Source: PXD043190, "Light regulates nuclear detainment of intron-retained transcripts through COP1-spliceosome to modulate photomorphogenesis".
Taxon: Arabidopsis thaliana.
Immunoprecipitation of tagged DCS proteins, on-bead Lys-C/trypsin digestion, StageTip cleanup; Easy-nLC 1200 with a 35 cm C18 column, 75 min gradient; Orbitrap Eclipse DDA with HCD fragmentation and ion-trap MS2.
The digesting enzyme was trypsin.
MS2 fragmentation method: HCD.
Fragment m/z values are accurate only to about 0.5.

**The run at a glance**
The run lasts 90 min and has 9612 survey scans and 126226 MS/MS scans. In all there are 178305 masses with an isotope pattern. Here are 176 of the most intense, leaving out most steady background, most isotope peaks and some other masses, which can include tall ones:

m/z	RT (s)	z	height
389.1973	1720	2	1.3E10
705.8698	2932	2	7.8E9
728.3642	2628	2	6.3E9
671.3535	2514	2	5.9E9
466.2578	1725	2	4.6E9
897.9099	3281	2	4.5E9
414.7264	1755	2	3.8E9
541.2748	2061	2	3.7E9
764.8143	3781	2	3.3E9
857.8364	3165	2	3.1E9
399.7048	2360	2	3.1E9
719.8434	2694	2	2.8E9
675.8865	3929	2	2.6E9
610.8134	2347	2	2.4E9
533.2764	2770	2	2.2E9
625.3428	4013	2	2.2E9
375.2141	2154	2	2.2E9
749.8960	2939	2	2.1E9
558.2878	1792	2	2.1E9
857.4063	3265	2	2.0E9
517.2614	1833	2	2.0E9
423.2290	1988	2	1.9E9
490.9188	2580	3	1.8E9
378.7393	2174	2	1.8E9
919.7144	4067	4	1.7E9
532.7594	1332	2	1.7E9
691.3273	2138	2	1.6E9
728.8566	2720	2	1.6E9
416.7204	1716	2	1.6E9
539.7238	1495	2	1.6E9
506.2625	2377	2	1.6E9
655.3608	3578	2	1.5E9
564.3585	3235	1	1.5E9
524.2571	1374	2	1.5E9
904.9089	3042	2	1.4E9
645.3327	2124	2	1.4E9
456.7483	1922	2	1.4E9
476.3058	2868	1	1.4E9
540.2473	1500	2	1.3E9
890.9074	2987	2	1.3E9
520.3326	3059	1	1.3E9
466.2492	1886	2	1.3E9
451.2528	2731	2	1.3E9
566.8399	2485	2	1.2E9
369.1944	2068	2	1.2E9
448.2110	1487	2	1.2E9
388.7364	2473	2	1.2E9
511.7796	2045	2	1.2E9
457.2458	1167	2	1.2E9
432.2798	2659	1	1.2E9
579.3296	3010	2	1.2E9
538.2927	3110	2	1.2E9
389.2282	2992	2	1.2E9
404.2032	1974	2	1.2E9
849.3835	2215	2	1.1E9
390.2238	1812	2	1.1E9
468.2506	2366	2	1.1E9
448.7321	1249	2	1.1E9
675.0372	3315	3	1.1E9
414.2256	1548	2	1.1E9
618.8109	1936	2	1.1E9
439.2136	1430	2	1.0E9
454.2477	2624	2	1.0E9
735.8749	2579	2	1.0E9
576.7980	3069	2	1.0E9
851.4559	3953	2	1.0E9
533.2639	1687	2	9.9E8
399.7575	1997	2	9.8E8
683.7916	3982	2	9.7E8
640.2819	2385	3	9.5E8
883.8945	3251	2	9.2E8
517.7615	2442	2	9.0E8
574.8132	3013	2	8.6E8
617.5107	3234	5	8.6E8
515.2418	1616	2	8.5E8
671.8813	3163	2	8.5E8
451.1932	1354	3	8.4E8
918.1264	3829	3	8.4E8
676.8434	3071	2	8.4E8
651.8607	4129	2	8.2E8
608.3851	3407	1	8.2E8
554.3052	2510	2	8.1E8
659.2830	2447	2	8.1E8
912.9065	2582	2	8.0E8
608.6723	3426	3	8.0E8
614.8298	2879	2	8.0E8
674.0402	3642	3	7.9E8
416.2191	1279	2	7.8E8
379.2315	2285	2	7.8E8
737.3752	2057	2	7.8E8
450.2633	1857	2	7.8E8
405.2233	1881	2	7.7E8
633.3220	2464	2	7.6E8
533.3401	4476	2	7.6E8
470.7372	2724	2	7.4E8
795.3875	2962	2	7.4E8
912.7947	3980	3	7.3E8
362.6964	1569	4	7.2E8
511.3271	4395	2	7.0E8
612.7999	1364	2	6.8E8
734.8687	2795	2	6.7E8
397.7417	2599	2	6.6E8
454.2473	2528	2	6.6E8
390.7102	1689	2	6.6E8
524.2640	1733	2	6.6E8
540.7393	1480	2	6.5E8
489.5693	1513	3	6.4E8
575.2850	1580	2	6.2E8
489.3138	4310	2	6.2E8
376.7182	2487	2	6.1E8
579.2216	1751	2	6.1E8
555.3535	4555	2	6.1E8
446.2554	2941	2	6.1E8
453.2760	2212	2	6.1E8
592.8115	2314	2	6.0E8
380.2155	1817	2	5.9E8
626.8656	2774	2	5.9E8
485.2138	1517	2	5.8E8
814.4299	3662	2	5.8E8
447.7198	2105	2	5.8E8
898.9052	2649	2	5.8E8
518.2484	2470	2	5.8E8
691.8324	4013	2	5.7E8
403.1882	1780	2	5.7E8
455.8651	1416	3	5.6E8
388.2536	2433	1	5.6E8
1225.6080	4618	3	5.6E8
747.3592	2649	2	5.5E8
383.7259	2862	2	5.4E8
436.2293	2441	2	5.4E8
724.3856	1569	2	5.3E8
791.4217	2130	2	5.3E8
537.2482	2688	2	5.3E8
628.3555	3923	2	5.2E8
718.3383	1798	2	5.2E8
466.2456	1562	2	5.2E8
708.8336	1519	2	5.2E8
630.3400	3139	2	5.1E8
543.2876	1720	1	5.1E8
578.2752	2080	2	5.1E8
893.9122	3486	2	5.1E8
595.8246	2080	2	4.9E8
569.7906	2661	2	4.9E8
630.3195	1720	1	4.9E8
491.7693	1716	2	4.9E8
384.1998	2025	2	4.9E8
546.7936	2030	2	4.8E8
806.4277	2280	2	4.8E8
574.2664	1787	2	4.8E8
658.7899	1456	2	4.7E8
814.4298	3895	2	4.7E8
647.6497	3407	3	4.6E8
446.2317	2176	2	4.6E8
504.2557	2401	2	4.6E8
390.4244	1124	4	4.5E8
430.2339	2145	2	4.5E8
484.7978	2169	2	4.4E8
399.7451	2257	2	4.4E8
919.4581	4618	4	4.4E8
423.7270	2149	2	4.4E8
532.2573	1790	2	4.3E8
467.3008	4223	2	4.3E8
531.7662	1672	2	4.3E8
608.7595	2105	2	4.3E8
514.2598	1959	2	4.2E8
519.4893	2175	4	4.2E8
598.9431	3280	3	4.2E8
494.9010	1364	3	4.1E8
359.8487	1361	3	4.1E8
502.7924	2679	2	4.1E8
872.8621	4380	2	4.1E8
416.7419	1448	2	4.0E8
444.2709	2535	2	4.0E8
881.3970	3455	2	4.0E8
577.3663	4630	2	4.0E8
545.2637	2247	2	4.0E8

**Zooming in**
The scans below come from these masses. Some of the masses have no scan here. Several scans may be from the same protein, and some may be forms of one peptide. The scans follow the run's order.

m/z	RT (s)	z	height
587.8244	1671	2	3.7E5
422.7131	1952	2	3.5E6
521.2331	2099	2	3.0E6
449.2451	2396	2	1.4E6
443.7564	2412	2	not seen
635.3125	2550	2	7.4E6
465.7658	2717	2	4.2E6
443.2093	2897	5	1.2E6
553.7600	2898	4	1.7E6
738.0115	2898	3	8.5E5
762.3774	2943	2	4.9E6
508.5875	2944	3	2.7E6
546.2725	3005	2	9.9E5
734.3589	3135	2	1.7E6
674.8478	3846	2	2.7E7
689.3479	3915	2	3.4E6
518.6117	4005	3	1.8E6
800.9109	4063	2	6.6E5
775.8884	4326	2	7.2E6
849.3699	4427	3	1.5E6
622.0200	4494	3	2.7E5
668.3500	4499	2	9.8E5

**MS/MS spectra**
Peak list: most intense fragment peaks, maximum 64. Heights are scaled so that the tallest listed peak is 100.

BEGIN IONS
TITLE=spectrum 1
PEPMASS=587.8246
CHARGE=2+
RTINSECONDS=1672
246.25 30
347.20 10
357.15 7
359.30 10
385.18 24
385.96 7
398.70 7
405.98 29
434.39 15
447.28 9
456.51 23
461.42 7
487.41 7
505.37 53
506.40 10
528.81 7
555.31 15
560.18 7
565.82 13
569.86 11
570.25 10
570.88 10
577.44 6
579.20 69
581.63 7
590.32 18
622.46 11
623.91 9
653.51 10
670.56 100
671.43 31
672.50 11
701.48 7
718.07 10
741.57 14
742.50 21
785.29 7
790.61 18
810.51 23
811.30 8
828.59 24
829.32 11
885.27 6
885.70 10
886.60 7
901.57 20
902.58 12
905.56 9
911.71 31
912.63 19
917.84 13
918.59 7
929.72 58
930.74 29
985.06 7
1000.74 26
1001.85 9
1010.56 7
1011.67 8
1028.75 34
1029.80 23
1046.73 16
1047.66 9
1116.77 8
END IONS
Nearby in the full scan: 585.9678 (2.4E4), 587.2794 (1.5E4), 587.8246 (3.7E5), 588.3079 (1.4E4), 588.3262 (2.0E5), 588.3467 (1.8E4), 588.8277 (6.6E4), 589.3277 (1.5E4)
What it could be:
1) RIDAVDASTVK	almost certain
Peak annotations: 670.56 (b6) | 579.20 (precursor-H2O++) | 929.72 (b9) | 505.37 (y5) | 1028.75 (b10) | 911.71 (b9-H2O) | 671.43 (b6 13C) | 246.25 (y2) | 930.74 (b9 13C) | 1000.74 (y10-H2O or a10) | 385.18 (b3) | 828.59 (b8) | 456.51 (b4) | 810.51 (b8-H2O) | 1029.80 (b10 13C) | 790.61 (y8) | 555.31 (b5) | 434.39 (y4) | 741.57 (b7) | 506.40 (y5 13C) | 653.51 (b6-NH3) | 347.20 (y3) | 905.56 (y9) | 1011.67 (b10-NH3) | 487.41 (y5-H2O) | 1010.56 (b10-H2O) | 701.48 (y7-H2O)

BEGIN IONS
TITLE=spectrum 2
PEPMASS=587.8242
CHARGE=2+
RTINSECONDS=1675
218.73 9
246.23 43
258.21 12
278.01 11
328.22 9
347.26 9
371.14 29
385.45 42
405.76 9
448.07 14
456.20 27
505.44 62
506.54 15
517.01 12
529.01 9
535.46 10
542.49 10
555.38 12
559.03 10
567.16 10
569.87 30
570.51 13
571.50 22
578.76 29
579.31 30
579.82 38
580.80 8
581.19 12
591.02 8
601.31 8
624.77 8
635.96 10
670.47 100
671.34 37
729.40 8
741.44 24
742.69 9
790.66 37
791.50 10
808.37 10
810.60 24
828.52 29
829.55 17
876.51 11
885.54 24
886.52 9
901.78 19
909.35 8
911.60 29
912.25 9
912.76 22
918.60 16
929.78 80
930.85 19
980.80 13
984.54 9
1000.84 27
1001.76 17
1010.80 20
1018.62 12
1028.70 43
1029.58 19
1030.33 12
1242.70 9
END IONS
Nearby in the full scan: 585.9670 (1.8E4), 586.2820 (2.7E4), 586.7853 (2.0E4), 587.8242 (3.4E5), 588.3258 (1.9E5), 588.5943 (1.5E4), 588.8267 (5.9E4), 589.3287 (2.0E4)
The same precursor as scan 1 and at about the same time. Shared peaks include scan 1's b7, b8, b9, b10, y2, y3, y5 and y8.
What it could be:
1) RIDAVDASTVK	almost certain
Peak annotations: 670.47 (b6) | 929.78 (b9) | 505.44 (y5) | 1028.70 (b10) | 246.23 (y2) | 385.45 (b3) | 671.34 (b6 13C) | 790.66 (y8) | 579.31 (precursor-H2O++) | 828.52 (b8) | 911.60 (b9-H2O) | 456.20 (b4) | 810.60 (b8-H2O) | 741.44 (b7) | 930.85 (b9 13C) | 1029.58 (b10 13C) | 829.55 (b8 13C) | 506.54 (y5 13C) | 1018.62 (y10) | 555.38 (b5) | 791.50 (y8 13C) | 347.26 (y3)

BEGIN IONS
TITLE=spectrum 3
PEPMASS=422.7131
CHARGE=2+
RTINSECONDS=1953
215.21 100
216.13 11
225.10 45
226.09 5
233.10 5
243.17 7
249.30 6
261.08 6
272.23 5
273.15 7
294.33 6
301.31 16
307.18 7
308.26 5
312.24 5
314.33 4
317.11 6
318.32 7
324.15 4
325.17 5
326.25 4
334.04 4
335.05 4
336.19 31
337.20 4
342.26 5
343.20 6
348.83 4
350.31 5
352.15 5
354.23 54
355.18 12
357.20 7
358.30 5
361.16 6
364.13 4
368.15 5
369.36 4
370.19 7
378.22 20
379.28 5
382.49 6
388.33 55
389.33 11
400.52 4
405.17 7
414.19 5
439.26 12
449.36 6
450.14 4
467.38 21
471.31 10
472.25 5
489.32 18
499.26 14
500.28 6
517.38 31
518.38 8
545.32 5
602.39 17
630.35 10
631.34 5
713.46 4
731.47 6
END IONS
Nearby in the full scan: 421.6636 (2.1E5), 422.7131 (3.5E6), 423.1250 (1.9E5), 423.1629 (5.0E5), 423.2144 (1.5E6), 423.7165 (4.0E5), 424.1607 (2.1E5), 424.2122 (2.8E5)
What it could be:
1) LESHYPV	highly likely
Peak annotations: 215.21 (y2 or a2) | 225.10 (b2-H2O) | 467.38 (b4) | 378.22 (y3) | 602.39 (y5) | 439.26 (a4) | 630.35 (b5) | 243.17 (b2) | 731.47 (y6) | 449.36 (b4-H2O) | 631.34 (b5 13C) | 312.24 (b3-H2O) | 379.28 (y3 13C) | 713.46 (y6-H2O)

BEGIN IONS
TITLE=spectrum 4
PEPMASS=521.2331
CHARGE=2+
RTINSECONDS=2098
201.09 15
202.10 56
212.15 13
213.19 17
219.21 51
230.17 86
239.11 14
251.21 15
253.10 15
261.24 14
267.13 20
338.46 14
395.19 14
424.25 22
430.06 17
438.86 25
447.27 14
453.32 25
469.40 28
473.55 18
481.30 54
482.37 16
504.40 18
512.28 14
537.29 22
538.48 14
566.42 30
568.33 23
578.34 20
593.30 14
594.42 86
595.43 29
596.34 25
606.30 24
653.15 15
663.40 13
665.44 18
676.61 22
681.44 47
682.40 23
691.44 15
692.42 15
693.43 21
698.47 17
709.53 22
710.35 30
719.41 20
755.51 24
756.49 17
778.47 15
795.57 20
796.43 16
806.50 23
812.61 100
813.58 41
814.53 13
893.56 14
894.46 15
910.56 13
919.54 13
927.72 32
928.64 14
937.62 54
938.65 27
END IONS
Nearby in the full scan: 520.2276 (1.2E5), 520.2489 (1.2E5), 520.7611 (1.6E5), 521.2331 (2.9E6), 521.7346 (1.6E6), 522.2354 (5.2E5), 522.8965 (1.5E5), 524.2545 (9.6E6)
What it could be:
1) NDGGNDHISL	almost certain
Peak annotations: 812.61 (y8) | 230.17 (b2) | 202.10 (a2) | 219.21 (y2) | 681.44 (y6-NH3) | 813.58 (y8 13C) | 927.72 (y9) | 710.35 (b7) | 469.40 (y4) | 755.51 (y7) | 682.40 (y6-NH3 13C) | 213.19 (b2-NH3) | 698.47 (y6) | 512.28 (precursor-H2O++) | 928.64 (y9 13C) | 910.56 (b9) | 212.15 (b2-H2O)

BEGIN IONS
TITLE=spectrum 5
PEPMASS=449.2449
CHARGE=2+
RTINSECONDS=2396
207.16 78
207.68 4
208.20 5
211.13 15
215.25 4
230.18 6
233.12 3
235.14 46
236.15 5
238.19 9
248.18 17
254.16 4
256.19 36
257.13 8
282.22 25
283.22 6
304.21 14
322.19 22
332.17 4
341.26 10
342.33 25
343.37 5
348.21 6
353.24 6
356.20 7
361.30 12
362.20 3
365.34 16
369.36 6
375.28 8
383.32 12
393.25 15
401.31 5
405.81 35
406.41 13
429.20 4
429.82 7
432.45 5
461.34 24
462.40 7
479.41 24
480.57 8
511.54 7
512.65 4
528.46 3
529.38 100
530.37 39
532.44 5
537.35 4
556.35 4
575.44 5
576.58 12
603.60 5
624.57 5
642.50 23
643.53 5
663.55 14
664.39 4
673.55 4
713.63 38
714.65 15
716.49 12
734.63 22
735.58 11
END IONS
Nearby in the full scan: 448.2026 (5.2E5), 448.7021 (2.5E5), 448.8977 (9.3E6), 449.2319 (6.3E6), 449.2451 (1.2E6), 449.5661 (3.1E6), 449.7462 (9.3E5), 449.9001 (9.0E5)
What it could be:
1) YASPHPIL	almost certain
Peak annotations: 207.16 (a2) | 235.14 (b2) | 342.33 (y3) | 479.41 (y4) | 734.63 (y7) | 322.19 (b3) | 663.55 (y6) | 304.21 (b3-H2O) | 716.49 (y7-H2O) | 576.58 (y5) | 735.58 (y7 13C) | 480.57 (y4 13C) | 401.31 (b4-H2O) | 664.39 (y6 13C) | 556.35 (b5)

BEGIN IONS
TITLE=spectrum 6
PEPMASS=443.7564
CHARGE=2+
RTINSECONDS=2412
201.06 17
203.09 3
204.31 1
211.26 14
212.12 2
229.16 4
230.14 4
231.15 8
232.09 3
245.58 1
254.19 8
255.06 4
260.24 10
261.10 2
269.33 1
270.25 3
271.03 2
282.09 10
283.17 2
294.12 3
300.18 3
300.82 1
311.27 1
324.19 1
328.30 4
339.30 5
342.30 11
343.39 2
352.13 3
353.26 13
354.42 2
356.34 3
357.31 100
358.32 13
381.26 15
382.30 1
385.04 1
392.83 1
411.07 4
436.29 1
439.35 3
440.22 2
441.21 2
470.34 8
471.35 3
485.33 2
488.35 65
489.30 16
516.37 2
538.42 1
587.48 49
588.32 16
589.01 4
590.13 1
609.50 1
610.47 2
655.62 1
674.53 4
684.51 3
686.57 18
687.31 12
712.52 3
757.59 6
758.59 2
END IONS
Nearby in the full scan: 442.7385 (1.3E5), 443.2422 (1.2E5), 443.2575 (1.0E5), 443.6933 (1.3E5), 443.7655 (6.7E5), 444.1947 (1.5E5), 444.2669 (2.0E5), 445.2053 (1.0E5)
What it could be:
1) EAVVMPIK	almost certain
Peak annotations: 357.31 (y3) | 488.35 (y4) | 587.48 (y5) | 686.57 (y6) | 201.06 (b2) | 489.30 (y4 13C) | 588.32 (y5 13C) | 381.26 (b4-H2O) | 358.32 (y3 13C) | 260.24 (y2) | 282.09 (b3-H2O) | 757.59 (y7) | 339.30 (y3-H2O) | 300.18 (b3) | 758.59 (y7 13C) | 382.30 (b4-H2O 13C)

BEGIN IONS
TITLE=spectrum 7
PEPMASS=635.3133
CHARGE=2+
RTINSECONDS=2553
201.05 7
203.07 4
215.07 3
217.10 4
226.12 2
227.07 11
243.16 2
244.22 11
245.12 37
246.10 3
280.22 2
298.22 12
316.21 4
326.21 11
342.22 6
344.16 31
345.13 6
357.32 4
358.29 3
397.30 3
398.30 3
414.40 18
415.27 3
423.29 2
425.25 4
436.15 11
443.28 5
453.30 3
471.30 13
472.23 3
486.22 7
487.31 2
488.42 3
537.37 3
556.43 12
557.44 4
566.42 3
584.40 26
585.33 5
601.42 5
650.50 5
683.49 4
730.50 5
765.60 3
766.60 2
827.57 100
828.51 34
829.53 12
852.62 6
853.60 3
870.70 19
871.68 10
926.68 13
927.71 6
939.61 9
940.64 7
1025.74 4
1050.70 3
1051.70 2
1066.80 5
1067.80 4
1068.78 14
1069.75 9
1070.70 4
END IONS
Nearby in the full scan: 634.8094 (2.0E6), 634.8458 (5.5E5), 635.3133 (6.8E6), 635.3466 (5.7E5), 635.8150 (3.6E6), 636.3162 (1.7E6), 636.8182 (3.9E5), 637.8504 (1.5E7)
What it could be:
1) EDVVPEDELPK	almost certain
Peak annotations: 827.57 (y7) | 245.12 (b2) | 828.51 (y7 13C) | 344.16 (b3) | 584.40 (y5-NH3) | 414.40 (y7++) | 926.68 (y8) | 244.22 (y2) | 326.21 (b3-H2O) | 227.07 (b2-H2O) | 486.22 (y4) | 927.71 (y8 13C) | 585.33 (y5-NH3 13C) | 443.28 (b4) | 730.50 (y6) | 601.42 (y5) | 217.10 (a2) | 357.32 (y3) | 425.25 (b4-H2O) | 1025.74 (y9) | 316.21 (a3) | 226.12 (y2-H2O) | 487.31 (y4 13C)

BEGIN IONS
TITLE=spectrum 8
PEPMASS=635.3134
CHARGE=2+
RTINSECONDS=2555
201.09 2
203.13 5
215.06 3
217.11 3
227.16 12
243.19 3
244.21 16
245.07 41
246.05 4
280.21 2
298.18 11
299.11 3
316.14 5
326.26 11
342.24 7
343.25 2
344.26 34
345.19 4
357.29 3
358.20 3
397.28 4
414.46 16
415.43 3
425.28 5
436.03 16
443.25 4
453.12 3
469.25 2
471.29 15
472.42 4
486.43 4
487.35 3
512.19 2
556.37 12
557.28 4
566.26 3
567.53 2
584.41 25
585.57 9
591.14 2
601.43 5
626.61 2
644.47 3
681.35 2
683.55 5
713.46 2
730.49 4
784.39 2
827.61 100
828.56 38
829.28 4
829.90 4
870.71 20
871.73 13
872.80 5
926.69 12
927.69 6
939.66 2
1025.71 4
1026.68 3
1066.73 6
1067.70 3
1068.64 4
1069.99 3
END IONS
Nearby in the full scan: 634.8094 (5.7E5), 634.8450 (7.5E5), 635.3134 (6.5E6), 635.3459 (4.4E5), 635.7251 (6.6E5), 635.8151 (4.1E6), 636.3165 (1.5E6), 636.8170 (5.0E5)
Same precursor as scan 7 and at about the same time. The peaks in common include scan 7's y3, y4, y5, y6, y7, y7++, y8 and y9.
What it could be:
1) EDVVPEDELPK	almost certain
Peak annotations: 827.61 (y7) | 245.07 (b2) | 828.56 (y7 13C) | 344.26 (b3) | 584.41 (y5-NH3) | 414.46 (y7++) | 244.21 (y2) | 926.69 (y8) | 227.16 (b2-H2O) | 326.26 (b3-H2O) | 585.57 (y5-NH3 13C) | 927.69 (y8 13C) | 601.43 (y5) | 316.14 (a3) | 425.28 (b4-H2O) | 730.49 (y6) | 486.43 (y4) | 1025.71 (y9) | 443.25 (b4) | 357.29 (y3) | 217.11 (a2) | 784.39 (b7) | 713.46 (y6-NH3)

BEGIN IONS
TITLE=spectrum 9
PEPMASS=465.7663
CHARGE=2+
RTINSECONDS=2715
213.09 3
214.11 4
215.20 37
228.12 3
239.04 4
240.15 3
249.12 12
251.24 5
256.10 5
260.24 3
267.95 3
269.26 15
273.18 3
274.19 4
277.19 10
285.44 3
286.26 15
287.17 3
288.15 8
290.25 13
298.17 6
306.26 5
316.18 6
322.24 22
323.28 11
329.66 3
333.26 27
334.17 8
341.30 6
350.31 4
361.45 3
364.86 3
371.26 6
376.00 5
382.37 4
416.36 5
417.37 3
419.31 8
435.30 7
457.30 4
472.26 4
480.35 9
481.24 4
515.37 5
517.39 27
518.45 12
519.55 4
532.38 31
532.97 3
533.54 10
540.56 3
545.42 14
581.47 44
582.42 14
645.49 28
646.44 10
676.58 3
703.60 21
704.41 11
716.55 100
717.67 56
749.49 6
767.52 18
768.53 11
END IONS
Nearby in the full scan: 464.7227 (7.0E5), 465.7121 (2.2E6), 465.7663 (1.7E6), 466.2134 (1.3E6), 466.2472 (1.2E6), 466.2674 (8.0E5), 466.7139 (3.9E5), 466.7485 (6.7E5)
What it could be:
1) TLAILEDR	highly likely
Peak annotations: 716.55 (y6) | 717.67 (y6 13C) | 215.20 (b2) | 532.38 (y4) | 645.49 (y5) | 269.26 (b3-NH3) | 286.26 (b3) | 290.25 (y2) | 646.44 (y5 13C) | 419.31 (y3) | 515.37 (y4-NH3) | 273.18 (y2-NH3)

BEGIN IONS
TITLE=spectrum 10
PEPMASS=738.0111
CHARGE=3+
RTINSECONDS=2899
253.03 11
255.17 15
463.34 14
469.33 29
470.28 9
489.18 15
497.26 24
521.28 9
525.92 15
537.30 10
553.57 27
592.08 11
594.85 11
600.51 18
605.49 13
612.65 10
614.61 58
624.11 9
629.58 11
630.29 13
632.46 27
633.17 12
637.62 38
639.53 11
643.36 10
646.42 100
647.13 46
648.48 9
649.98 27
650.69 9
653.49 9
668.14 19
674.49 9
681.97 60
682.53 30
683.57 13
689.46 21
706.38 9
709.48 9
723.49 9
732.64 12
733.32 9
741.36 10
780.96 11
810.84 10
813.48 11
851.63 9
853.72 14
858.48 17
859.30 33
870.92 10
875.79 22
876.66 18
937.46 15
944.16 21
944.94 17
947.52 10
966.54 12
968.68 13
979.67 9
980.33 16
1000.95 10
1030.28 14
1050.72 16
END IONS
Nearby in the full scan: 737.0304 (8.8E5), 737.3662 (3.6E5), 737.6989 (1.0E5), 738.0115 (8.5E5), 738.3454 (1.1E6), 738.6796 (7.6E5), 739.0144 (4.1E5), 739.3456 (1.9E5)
What it could be:
1) FPDHPDIATLHDNFEHAVH	almost certain
Peak annotations: 553.57 (y9++) | 497.26 (b4) | 944.16 (b16++) | 858.48 (y15++) | 255.17 (y2) | 463.34 (y4) | 810.84 (b14++) | 709.48 (b6) | 979.67 (b17++)

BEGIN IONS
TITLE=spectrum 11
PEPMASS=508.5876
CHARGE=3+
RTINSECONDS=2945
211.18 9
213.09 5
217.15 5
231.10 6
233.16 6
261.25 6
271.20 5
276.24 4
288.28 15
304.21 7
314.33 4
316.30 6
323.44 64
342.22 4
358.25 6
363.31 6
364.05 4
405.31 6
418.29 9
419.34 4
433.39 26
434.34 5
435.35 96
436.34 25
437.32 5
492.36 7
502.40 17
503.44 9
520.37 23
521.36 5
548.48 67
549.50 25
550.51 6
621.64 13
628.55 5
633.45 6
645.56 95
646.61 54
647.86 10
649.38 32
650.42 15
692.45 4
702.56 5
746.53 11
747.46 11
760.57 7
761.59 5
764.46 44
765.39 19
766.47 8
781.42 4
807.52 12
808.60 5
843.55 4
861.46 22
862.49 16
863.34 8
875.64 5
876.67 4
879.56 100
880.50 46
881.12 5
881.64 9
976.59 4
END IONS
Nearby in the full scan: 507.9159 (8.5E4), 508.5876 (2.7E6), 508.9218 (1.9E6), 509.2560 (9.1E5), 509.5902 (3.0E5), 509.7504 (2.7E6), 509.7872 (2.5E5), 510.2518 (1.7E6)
What it could be:
1) RFESEDDPLFLR	almost certain
Peak annotations: 879.56 (b7) | 435.35 (y3) | 645.56 (y5) | 548.48 (y4) | 323.44 (y5++) | 880.50 (b7 13C) | 764.46 (b6) | 649.38 (b5) | 433.39 (b3) | 436.34 (y3 13C) | 549.50 (y4 13C) | 520.37 (b4) | 861.46 (b7-H2O) | 765.39 (b6 13C) | 502.40 (b4-H2O) | 862.49 (b7-H2O 13C) | 650.42 (b5 13C) | 288.28 (y2) | 418.29 (y3-NH3) | 304.21 (b2) | 760.57 (y6) | 492.36 (a4) | 405.31 (a3) | 521.36 (b4 13C) | 434.34 (b3 13C) | 875.64 (y7) | 976.59 (b8) | 276.24 (a2)

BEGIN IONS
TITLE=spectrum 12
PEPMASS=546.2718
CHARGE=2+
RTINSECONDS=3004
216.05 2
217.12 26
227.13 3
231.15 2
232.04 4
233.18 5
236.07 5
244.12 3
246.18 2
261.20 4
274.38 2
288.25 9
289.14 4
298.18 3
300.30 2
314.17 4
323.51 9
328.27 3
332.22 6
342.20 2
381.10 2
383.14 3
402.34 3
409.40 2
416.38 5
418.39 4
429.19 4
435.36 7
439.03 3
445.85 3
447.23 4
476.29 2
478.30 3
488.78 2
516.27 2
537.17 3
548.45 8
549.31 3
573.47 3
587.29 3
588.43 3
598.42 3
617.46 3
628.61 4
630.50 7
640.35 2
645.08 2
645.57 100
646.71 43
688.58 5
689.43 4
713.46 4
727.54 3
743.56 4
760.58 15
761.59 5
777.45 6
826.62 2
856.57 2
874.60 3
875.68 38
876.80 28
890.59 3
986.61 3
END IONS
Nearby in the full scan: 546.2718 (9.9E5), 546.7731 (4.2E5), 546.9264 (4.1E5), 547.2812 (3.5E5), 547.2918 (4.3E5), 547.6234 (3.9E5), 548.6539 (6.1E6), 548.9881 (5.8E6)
Relative to scan 11, the neutral mass is about 432.21 Da lighter. Recurring here: that scan's y2, y3, y4, y5, y5++, y6 and y7. Shifted by that mass: that scan's b5 to 217.12 (b2 here), b6 to 332.22 (b3 here), b7 to 447.23 (b4 here).
What it could be:
1) SEDDPLFLR	almost certain
Peak annotations: 645.57 (y5) | 646.71 (y5 13C) | 875.68 (y7) | 217.12 (b2) | 760.58 (y6) | 323.51 (y5++) | 288.25 (y2) | 548.45 (y4) | 435.36 (y3) | 332.22 (b3) | 761.59 (y6 13C) | 429.19 (b4-H2O) | 447.23 (b4) | 314.17 (b3-H2O) | 549.31 (y4 13C) | 986.61 (y8-H2O) | 516.27 (a5)

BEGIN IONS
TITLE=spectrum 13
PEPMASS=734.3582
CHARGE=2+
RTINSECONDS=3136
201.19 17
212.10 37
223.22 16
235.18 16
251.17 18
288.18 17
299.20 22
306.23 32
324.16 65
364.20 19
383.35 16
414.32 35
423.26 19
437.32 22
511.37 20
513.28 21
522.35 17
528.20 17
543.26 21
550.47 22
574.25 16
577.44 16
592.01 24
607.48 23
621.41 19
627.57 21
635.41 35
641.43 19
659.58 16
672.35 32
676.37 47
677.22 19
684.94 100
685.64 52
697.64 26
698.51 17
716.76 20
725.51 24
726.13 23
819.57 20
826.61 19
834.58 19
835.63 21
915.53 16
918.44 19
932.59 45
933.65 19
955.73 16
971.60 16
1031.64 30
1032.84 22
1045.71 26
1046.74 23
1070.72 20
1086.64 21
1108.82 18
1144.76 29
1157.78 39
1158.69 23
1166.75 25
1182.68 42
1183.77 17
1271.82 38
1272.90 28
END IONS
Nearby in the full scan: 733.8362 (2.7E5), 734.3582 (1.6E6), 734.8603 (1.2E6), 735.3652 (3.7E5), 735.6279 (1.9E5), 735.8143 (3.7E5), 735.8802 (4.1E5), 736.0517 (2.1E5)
What it could be:
1) VPNSDEEFLLHPA	almost certain
Peak annotations: 684.94 (y12++) | 324.16 (y3) | 1157.78 (y10) | 1271.82 (y11) | 1031.64 (b9) | 1144.76 (b10) | 1272.90 (y11 13C) | 697.64 (y6) | 725.51 (precursor-H2O++) | 1158.69 (y10 13C) | 1032.84 (b9 13C) | 437.32 (y4) | 550.47 (y5) | 513.28 (b5) | 1070.72 (y9) | 918.44 (b8) | 826.61 (y7) | 955.73 (y8)

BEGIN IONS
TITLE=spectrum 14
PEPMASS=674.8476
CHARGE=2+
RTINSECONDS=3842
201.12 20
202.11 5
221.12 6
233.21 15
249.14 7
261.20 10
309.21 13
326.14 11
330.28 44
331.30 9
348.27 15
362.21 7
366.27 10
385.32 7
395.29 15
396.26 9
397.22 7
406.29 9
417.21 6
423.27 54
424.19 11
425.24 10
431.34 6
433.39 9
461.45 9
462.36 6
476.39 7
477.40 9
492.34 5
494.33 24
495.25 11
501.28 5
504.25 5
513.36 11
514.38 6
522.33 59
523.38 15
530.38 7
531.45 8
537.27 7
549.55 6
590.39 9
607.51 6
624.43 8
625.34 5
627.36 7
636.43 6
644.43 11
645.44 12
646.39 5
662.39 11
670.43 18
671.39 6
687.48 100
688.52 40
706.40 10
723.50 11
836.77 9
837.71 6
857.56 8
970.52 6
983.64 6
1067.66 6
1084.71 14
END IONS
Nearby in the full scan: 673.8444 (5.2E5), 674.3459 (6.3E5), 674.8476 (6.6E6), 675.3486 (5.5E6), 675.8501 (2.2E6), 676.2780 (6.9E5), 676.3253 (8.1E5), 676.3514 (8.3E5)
What it could be:
1) VTFISNPPNNVF	almost certain
Peak annotations: 687.48 (y6) | 330.28 (b3-H2O) | 688.52 (y6 13C) | 201.12 (b2) | 670.43 (y6-NH3) | 348.27 (b3) | 1084.71 (b10) | 645.44 (b6-NH3) | 644.43 (b6-H2O) | 662.39 (b6) | 590.39 (y5) | 433.39 (a4) | 461.45 (b4) | 530.38 (b5-H2O) | 476.39 (y4-NH3) | 362.21 (y3-NH3) | 1067.66 (b10-NH3) | 671.39 (y6-NH3 13C) | 983.64 (y9-H2O) | 970.52 (b9) | 646.39 (b6-NH3 13C)

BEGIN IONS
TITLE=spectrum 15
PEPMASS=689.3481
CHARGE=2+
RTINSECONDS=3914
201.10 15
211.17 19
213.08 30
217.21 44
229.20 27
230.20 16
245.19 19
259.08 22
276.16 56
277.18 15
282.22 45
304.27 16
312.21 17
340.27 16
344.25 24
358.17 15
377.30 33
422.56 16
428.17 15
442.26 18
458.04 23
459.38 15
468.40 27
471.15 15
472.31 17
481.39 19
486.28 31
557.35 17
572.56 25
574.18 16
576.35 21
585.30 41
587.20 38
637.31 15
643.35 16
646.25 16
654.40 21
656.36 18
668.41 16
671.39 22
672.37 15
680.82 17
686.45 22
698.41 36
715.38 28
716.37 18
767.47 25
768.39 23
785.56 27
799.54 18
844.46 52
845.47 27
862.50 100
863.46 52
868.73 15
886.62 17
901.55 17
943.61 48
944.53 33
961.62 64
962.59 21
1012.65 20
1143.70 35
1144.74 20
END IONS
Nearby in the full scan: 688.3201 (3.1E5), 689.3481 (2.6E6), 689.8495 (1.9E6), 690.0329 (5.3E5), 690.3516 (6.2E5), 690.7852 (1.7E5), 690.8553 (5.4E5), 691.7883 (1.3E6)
What it could be:
1) FQTPDGSEVLSVV	almost certain
Peak annotations: 862.50 (b8) | 961.62 (b9) | 276.16 (b2) | 844.46 (b8-H2O) | 863.46 (b8 13C) | 943.61 (b9-H2O) | 217.21 (y2) | 1143.70 (b11-H2O) | 944.53 (b9-H2O 13C) | 377.30 (b3) | 715.38 (b7-H2O) | 962.59 (b9 13C) | 1144.74 (b11-H2O 13C) | 646.25 (b6) | 304.27 (y3)

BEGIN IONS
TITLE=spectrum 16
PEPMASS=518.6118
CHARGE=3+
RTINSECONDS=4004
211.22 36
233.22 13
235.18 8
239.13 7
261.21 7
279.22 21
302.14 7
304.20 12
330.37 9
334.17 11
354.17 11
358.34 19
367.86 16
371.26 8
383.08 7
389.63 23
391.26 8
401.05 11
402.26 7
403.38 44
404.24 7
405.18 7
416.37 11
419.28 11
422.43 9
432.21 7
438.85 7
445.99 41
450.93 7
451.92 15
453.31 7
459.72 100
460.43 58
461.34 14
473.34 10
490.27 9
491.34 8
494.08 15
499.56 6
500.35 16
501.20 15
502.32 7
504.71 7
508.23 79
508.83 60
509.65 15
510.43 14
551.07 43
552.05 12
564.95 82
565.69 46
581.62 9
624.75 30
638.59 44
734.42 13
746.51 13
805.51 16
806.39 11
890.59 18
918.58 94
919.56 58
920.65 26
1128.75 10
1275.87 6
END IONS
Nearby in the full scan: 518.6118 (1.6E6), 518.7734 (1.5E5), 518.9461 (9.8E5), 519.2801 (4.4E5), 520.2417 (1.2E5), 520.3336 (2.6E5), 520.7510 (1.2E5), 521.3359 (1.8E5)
What it could be:
1) GDGGGRPHALPIFLF	almost certain
Peak annotations: 459.72 (b10++) | 918.58 (b10) | 564.95 (b12++) | 508.23 (b11++) | 919.56 (b10 13C) | 403.38 (b9++) | 638.59 (b13++) | 279.22 (y2) | 500.35 (b6) | 805.51 (b9) | 367.86 (b8++) | 734.42 (b8) | 1128.75 (b12) | 450.93 (b10-H2O++) | 261.21 (y2-H2O) | 1275.87 (b13)

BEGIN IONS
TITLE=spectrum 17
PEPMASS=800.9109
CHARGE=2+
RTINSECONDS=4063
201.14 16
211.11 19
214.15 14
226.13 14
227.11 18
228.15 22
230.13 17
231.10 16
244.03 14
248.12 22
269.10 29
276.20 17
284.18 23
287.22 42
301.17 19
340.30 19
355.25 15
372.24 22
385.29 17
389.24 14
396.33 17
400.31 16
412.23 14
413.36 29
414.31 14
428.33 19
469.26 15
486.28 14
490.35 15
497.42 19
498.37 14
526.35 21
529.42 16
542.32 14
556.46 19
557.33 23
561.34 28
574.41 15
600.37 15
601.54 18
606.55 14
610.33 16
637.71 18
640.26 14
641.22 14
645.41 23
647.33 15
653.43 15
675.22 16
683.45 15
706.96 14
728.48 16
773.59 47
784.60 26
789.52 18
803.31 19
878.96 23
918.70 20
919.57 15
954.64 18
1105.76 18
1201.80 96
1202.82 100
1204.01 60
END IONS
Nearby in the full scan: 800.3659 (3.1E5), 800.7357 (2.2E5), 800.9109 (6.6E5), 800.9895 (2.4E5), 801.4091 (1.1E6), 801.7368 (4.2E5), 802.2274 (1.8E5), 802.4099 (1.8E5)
What it could be:
1) ATNLPWELDAAMLR	almost certain
Peak annotations: 1201.80 (y10) | 287.22 (b3) | 269.10 (b3-H2O) | 561.34 (y5) | 918.70 (y8) | 497.42 (b5) | 789.52 (y7) | 601.54 (y10++) | 400.31 (b4) | 683.45 (b6) | 490.35 (y4) | 919.57 (y8 13C)

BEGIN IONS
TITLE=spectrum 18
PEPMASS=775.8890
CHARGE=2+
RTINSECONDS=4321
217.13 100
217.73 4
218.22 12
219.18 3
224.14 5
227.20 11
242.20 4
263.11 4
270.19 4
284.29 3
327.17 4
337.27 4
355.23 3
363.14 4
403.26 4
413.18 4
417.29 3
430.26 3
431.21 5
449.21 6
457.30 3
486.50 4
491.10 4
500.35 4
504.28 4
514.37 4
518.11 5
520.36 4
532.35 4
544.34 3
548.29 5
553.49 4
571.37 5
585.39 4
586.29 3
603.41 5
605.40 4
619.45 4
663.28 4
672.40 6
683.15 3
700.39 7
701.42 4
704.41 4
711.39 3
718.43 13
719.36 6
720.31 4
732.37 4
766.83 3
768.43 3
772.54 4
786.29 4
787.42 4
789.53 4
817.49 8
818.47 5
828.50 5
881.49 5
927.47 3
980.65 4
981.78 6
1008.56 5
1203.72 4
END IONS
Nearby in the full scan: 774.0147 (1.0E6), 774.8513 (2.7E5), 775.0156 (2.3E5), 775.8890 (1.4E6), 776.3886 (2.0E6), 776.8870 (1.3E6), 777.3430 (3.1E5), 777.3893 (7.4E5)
What it could be:
1) VGIFDADVYGPSLPT	almost certain
Peak annotations: 217.13 (y2) | 718.43 (b7) | 817.49 (b8) | 700.39 (b7-H2O) | 719.36 (b7 13C) | 603.41 (b6) | 571.37 (y6) | 818.47 (b8 13C) | 980.65 (b9) | 585.39 (b6-H2O) | 504.28 (a5) | 270.19 (b3) | 242.20 (a3) | 789.53 (a8) | 532.35 (b5) | 701.42 (b7-H2O 13C) | 1203.72 (b12-H2O)

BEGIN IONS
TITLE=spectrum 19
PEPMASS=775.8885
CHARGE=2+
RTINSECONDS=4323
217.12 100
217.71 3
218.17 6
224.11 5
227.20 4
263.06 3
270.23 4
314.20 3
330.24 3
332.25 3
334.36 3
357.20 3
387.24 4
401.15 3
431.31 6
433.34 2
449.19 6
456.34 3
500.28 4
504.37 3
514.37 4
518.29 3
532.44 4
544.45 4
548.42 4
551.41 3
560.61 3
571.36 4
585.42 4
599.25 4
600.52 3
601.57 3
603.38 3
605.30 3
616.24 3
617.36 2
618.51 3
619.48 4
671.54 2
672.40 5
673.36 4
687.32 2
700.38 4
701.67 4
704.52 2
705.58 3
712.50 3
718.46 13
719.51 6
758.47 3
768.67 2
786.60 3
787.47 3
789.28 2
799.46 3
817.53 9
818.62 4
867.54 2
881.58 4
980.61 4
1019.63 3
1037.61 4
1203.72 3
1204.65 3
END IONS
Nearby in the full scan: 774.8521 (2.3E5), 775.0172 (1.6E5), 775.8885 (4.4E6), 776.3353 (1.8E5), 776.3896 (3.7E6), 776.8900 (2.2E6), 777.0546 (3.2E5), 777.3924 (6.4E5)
The same precursor as scan 18 and at about the same time. The peaks in common include that scan's b3, b5, b6, b7, b8, b9, y2 and y6.
What it could be:
1) VGIFDADVYGPSLPT	almost certain
Peak annotations: 217.12 (y2) | 718.46 (b7) | 817.53 (b8) | 719.51 (b7 13C) | 980.61 (b9) | 270.23 (b3) | 585.42 (b6-H2O) | 1037.61 (b10) | 571.36 (y6) | 818.62 (b8 13C) | 700.38 (b7-H2O) | 532.44 (b5) | 603.38 (b6) | 1203.72 (b12-H2O) | 504.37 (a5) | 1204.65 (b12-H2O 13C) | 799.46 (b8-H2O) | 330.24 (y3)

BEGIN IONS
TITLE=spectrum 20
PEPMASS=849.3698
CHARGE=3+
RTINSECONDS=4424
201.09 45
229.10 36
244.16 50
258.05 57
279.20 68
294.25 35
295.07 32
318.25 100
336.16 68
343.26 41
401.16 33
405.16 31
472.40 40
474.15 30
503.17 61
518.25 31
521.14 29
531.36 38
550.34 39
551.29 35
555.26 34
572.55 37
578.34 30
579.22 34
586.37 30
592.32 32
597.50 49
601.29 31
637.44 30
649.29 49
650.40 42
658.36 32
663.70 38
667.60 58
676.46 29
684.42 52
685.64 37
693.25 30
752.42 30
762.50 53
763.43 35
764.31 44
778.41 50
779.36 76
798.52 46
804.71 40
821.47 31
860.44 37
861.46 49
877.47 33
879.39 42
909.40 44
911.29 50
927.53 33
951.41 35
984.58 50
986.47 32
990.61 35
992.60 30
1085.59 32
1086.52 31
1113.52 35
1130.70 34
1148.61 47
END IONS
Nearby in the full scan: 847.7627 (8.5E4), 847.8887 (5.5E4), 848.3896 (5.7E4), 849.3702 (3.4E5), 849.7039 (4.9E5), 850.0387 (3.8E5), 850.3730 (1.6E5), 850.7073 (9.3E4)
What it could be:
1) STFYNANEGYLDQDTGSFGAEIF	highly likely
Peak annotations: 279.20 (y2) | 336.16 (b3) | 684.42 (b6) | 984.58 (b9) | 798.52 (b7) | 860.44 (b15++) | 927.53 (b8) | 752.42 (b13++) | 586.37 (y11++)

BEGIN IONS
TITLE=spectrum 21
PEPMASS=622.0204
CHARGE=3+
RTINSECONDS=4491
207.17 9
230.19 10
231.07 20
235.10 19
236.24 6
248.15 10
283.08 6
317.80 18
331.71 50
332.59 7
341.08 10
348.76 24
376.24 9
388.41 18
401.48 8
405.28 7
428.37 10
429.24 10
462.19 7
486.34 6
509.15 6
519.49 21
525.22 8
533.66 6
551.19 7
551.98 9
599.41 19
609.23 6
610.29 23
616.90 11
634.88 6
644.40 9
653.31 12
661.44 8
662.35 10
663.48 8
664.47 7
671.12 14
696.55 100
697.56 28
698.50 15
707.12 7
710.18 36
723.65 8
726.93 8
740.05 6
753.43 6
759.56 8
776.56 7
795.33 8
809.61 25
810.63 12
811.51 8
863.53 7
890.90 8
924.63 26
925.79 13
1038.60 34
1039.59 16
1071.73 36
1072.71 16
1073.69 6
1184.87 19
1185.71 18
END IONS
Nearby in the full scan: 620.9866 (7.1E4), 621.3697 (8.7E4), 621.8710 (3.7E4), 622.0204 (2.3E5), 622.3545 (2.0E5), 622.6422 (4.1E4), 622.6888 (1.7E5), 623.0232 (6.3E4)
What it could be:
1) QFGIPHLFDLPIRPTL	almost certain
Peak annotations: 696.55 (y6) | 331.71 (b6-H2O++) | 1071.73 (y9) | 710.18 (y12++) | 697.56 (y6 13C) | 924.63 (y8) | 809.61 (y7) | 348.76 (y6++) | 519.49 (b9-H2O++) | 1184.87 (y10) | 599.41 (y5) | 1185.71 (y10 13C) | 1072.71 (y9 13C) | 925.79 (y8 13C) | 810.63 (y7 13C) | 429.24 (b4-NH3) | 248.15 (a2) | 341.08 (b6++) | 428.37 (b4-H2O) | 662.35 (b6-H2O) | 795.33 (y14++) | 661.44 (y11++) | 405.28 (y7++) | 776.56 (b7-NH3) | 486.34 (y4)

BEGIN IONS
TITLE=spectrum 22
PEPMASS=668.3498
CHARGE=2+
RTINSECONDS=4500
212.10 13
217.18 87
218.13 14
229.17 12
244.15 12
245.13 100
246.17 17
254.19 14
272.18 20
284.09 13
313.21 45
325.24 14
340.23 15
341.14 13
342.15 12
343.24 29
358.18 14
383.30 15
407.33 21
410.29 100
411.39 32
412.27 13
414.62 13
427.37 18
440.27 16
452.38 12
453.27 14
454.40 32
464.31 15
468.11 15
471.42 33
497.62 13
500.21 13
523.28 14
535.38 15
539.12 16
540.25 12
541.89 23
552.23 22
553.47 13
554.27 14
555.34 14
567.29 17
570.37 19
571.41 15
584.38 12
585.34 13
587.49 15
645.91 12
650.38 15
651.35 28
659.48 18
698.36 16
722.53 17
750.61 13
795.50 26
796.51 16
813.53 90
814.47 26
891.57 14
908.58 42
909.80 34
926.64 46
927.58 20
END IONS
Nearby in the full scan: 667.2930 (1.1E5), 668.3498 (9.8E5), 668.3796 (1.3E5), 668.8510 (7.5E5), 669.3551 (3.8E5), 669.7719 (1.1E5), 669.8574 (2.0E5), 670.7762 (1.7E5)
What it could be:
1) LGTAQVQDLPFF	almost certain
Peak annotations: 410.29 (y3) | 813.53 (b8) | 926.64 (b9) | 313.21 (y2) | 908.58 (b9-H2O) | 471.42 (b5) | 411.39 (y3 13C) | 343.24 (b4) | 814.47 (b8 13C) | 795.50 (b8-H2O) | 272.18 (b3) | 927.58 (b9 13C) | 570.37 (b6) | 659.48 (precursor-H2O++) | 796.51 (b8-H2O 13C) | 698.36 (b7) | 325.24 (b4-H2O) | 453.27 (b5-H2O) | 254.19 (b3-H2O) | 523.28 (y4) | 244.15 (a3)

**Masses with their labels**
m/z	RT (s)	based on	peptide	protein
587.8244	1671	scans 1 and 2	RIDAVDASTVK	MPPbeta
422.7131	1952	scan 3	LESHYPV	GLDP2
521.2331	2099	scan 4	NDGGNDHISL	TRAF-like family protein (A0A1P8BA53)
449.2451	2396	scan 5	YASPHPIL	MPPbeta
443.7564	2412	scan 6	EAVVMPIK	CCP1
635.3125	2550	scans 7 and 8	EDVVPEDELPK	CCP1
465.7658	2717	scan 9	TLAILEDR	CCP1
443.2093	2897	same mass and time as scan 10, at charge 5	FPDHPDIATLHDNFEHAVH	LACS6
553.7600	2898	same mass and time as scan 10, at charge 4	FPDHPDIATLHDNFEHAVH	LACS6
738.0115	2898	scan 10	FPDHPDIATLHDNFEHAVH	LACS6
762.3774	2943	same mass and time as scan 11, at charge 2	RFESEDDPLFLR	CYP73A5
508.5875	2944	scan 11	RFESEDDPLFLR	CYP73A5
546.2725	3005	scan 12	SEDDPLFLR	CYP73A5
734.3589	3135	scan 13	VPNSDEEFLLHPA	HCF101
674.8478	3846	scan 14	VTFISNPPNNVF	TRAF-like family protein (A0A1P8BA53)
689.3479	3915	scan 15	FQTPDGSEVLSVV	Tagatose-6-phosphate ketose/aldose isomerase, putative (Mog1/PsbP/DUF1795-like photosystem II reaction center PsbP family protein) (A0A1P8BEU1)
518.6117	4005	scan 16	GDGGGRPHALPIFLF	TRAF-like family protein (A0A1P8BA53)
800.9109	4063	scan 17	ATNLPWELDAAMLR	CCP1
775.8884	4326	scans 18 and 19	VGIFDADVYGPSLPT	HCF101
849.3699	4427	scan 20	STFYNANEGYLDQDTGSFGAEIF	TRAF-like family protein (A0A1P8BA53)
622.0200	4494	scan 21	QFGIPHLFDLPIRPTL	HCF101
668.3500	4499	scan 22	LGTAQVQDLPFF	GLDP2

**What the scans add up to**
- Scans 1, 2 and 5: 2 peptides of Probable mitochondrial-processing peptidase subunit beta, mitochondrial (MPPbeta, Q42290). These scans cover residues 78-85 and 483-493 of its 531 residues.
- Scans 3 and 22: 2 peptides of Glycine dehydrogenase (decarboxylating) 2, mitochondrial (GLDP2, O80988). These scans cover residues 451-462 and 873-879 of its 1044 residues.
- Scans 4, 14, 16 and 20: 4 peptides of TRAF-like family protein (At5g26280, A0A1P8BA53). These scans cover residues 121-130, 189-211, 222-233 and 268-282 of its 369 residues.
- Scans 6, 7, 8, 9 and 17: 4 peptides of AT2G34560 protein (CCP1, B9DGC0). These scans cover residues 126-133, 257-270 and 335-353 of its 393 residues.
- Scans 11 and 12: 2 peptides of Trans-cinnamate 4-monooxygenase (CYP73A5, P92994). These scans cover residues 194-205 of its 505 residues.
- Scans 13, 18, 19 and 21: 3 peptides of Fe-S cluster assembly factor HCF101, chloroplastic (HCF101, Q6STH5). These scans cover residues 208-222, 370-385 and 443-455 of its 532 residues.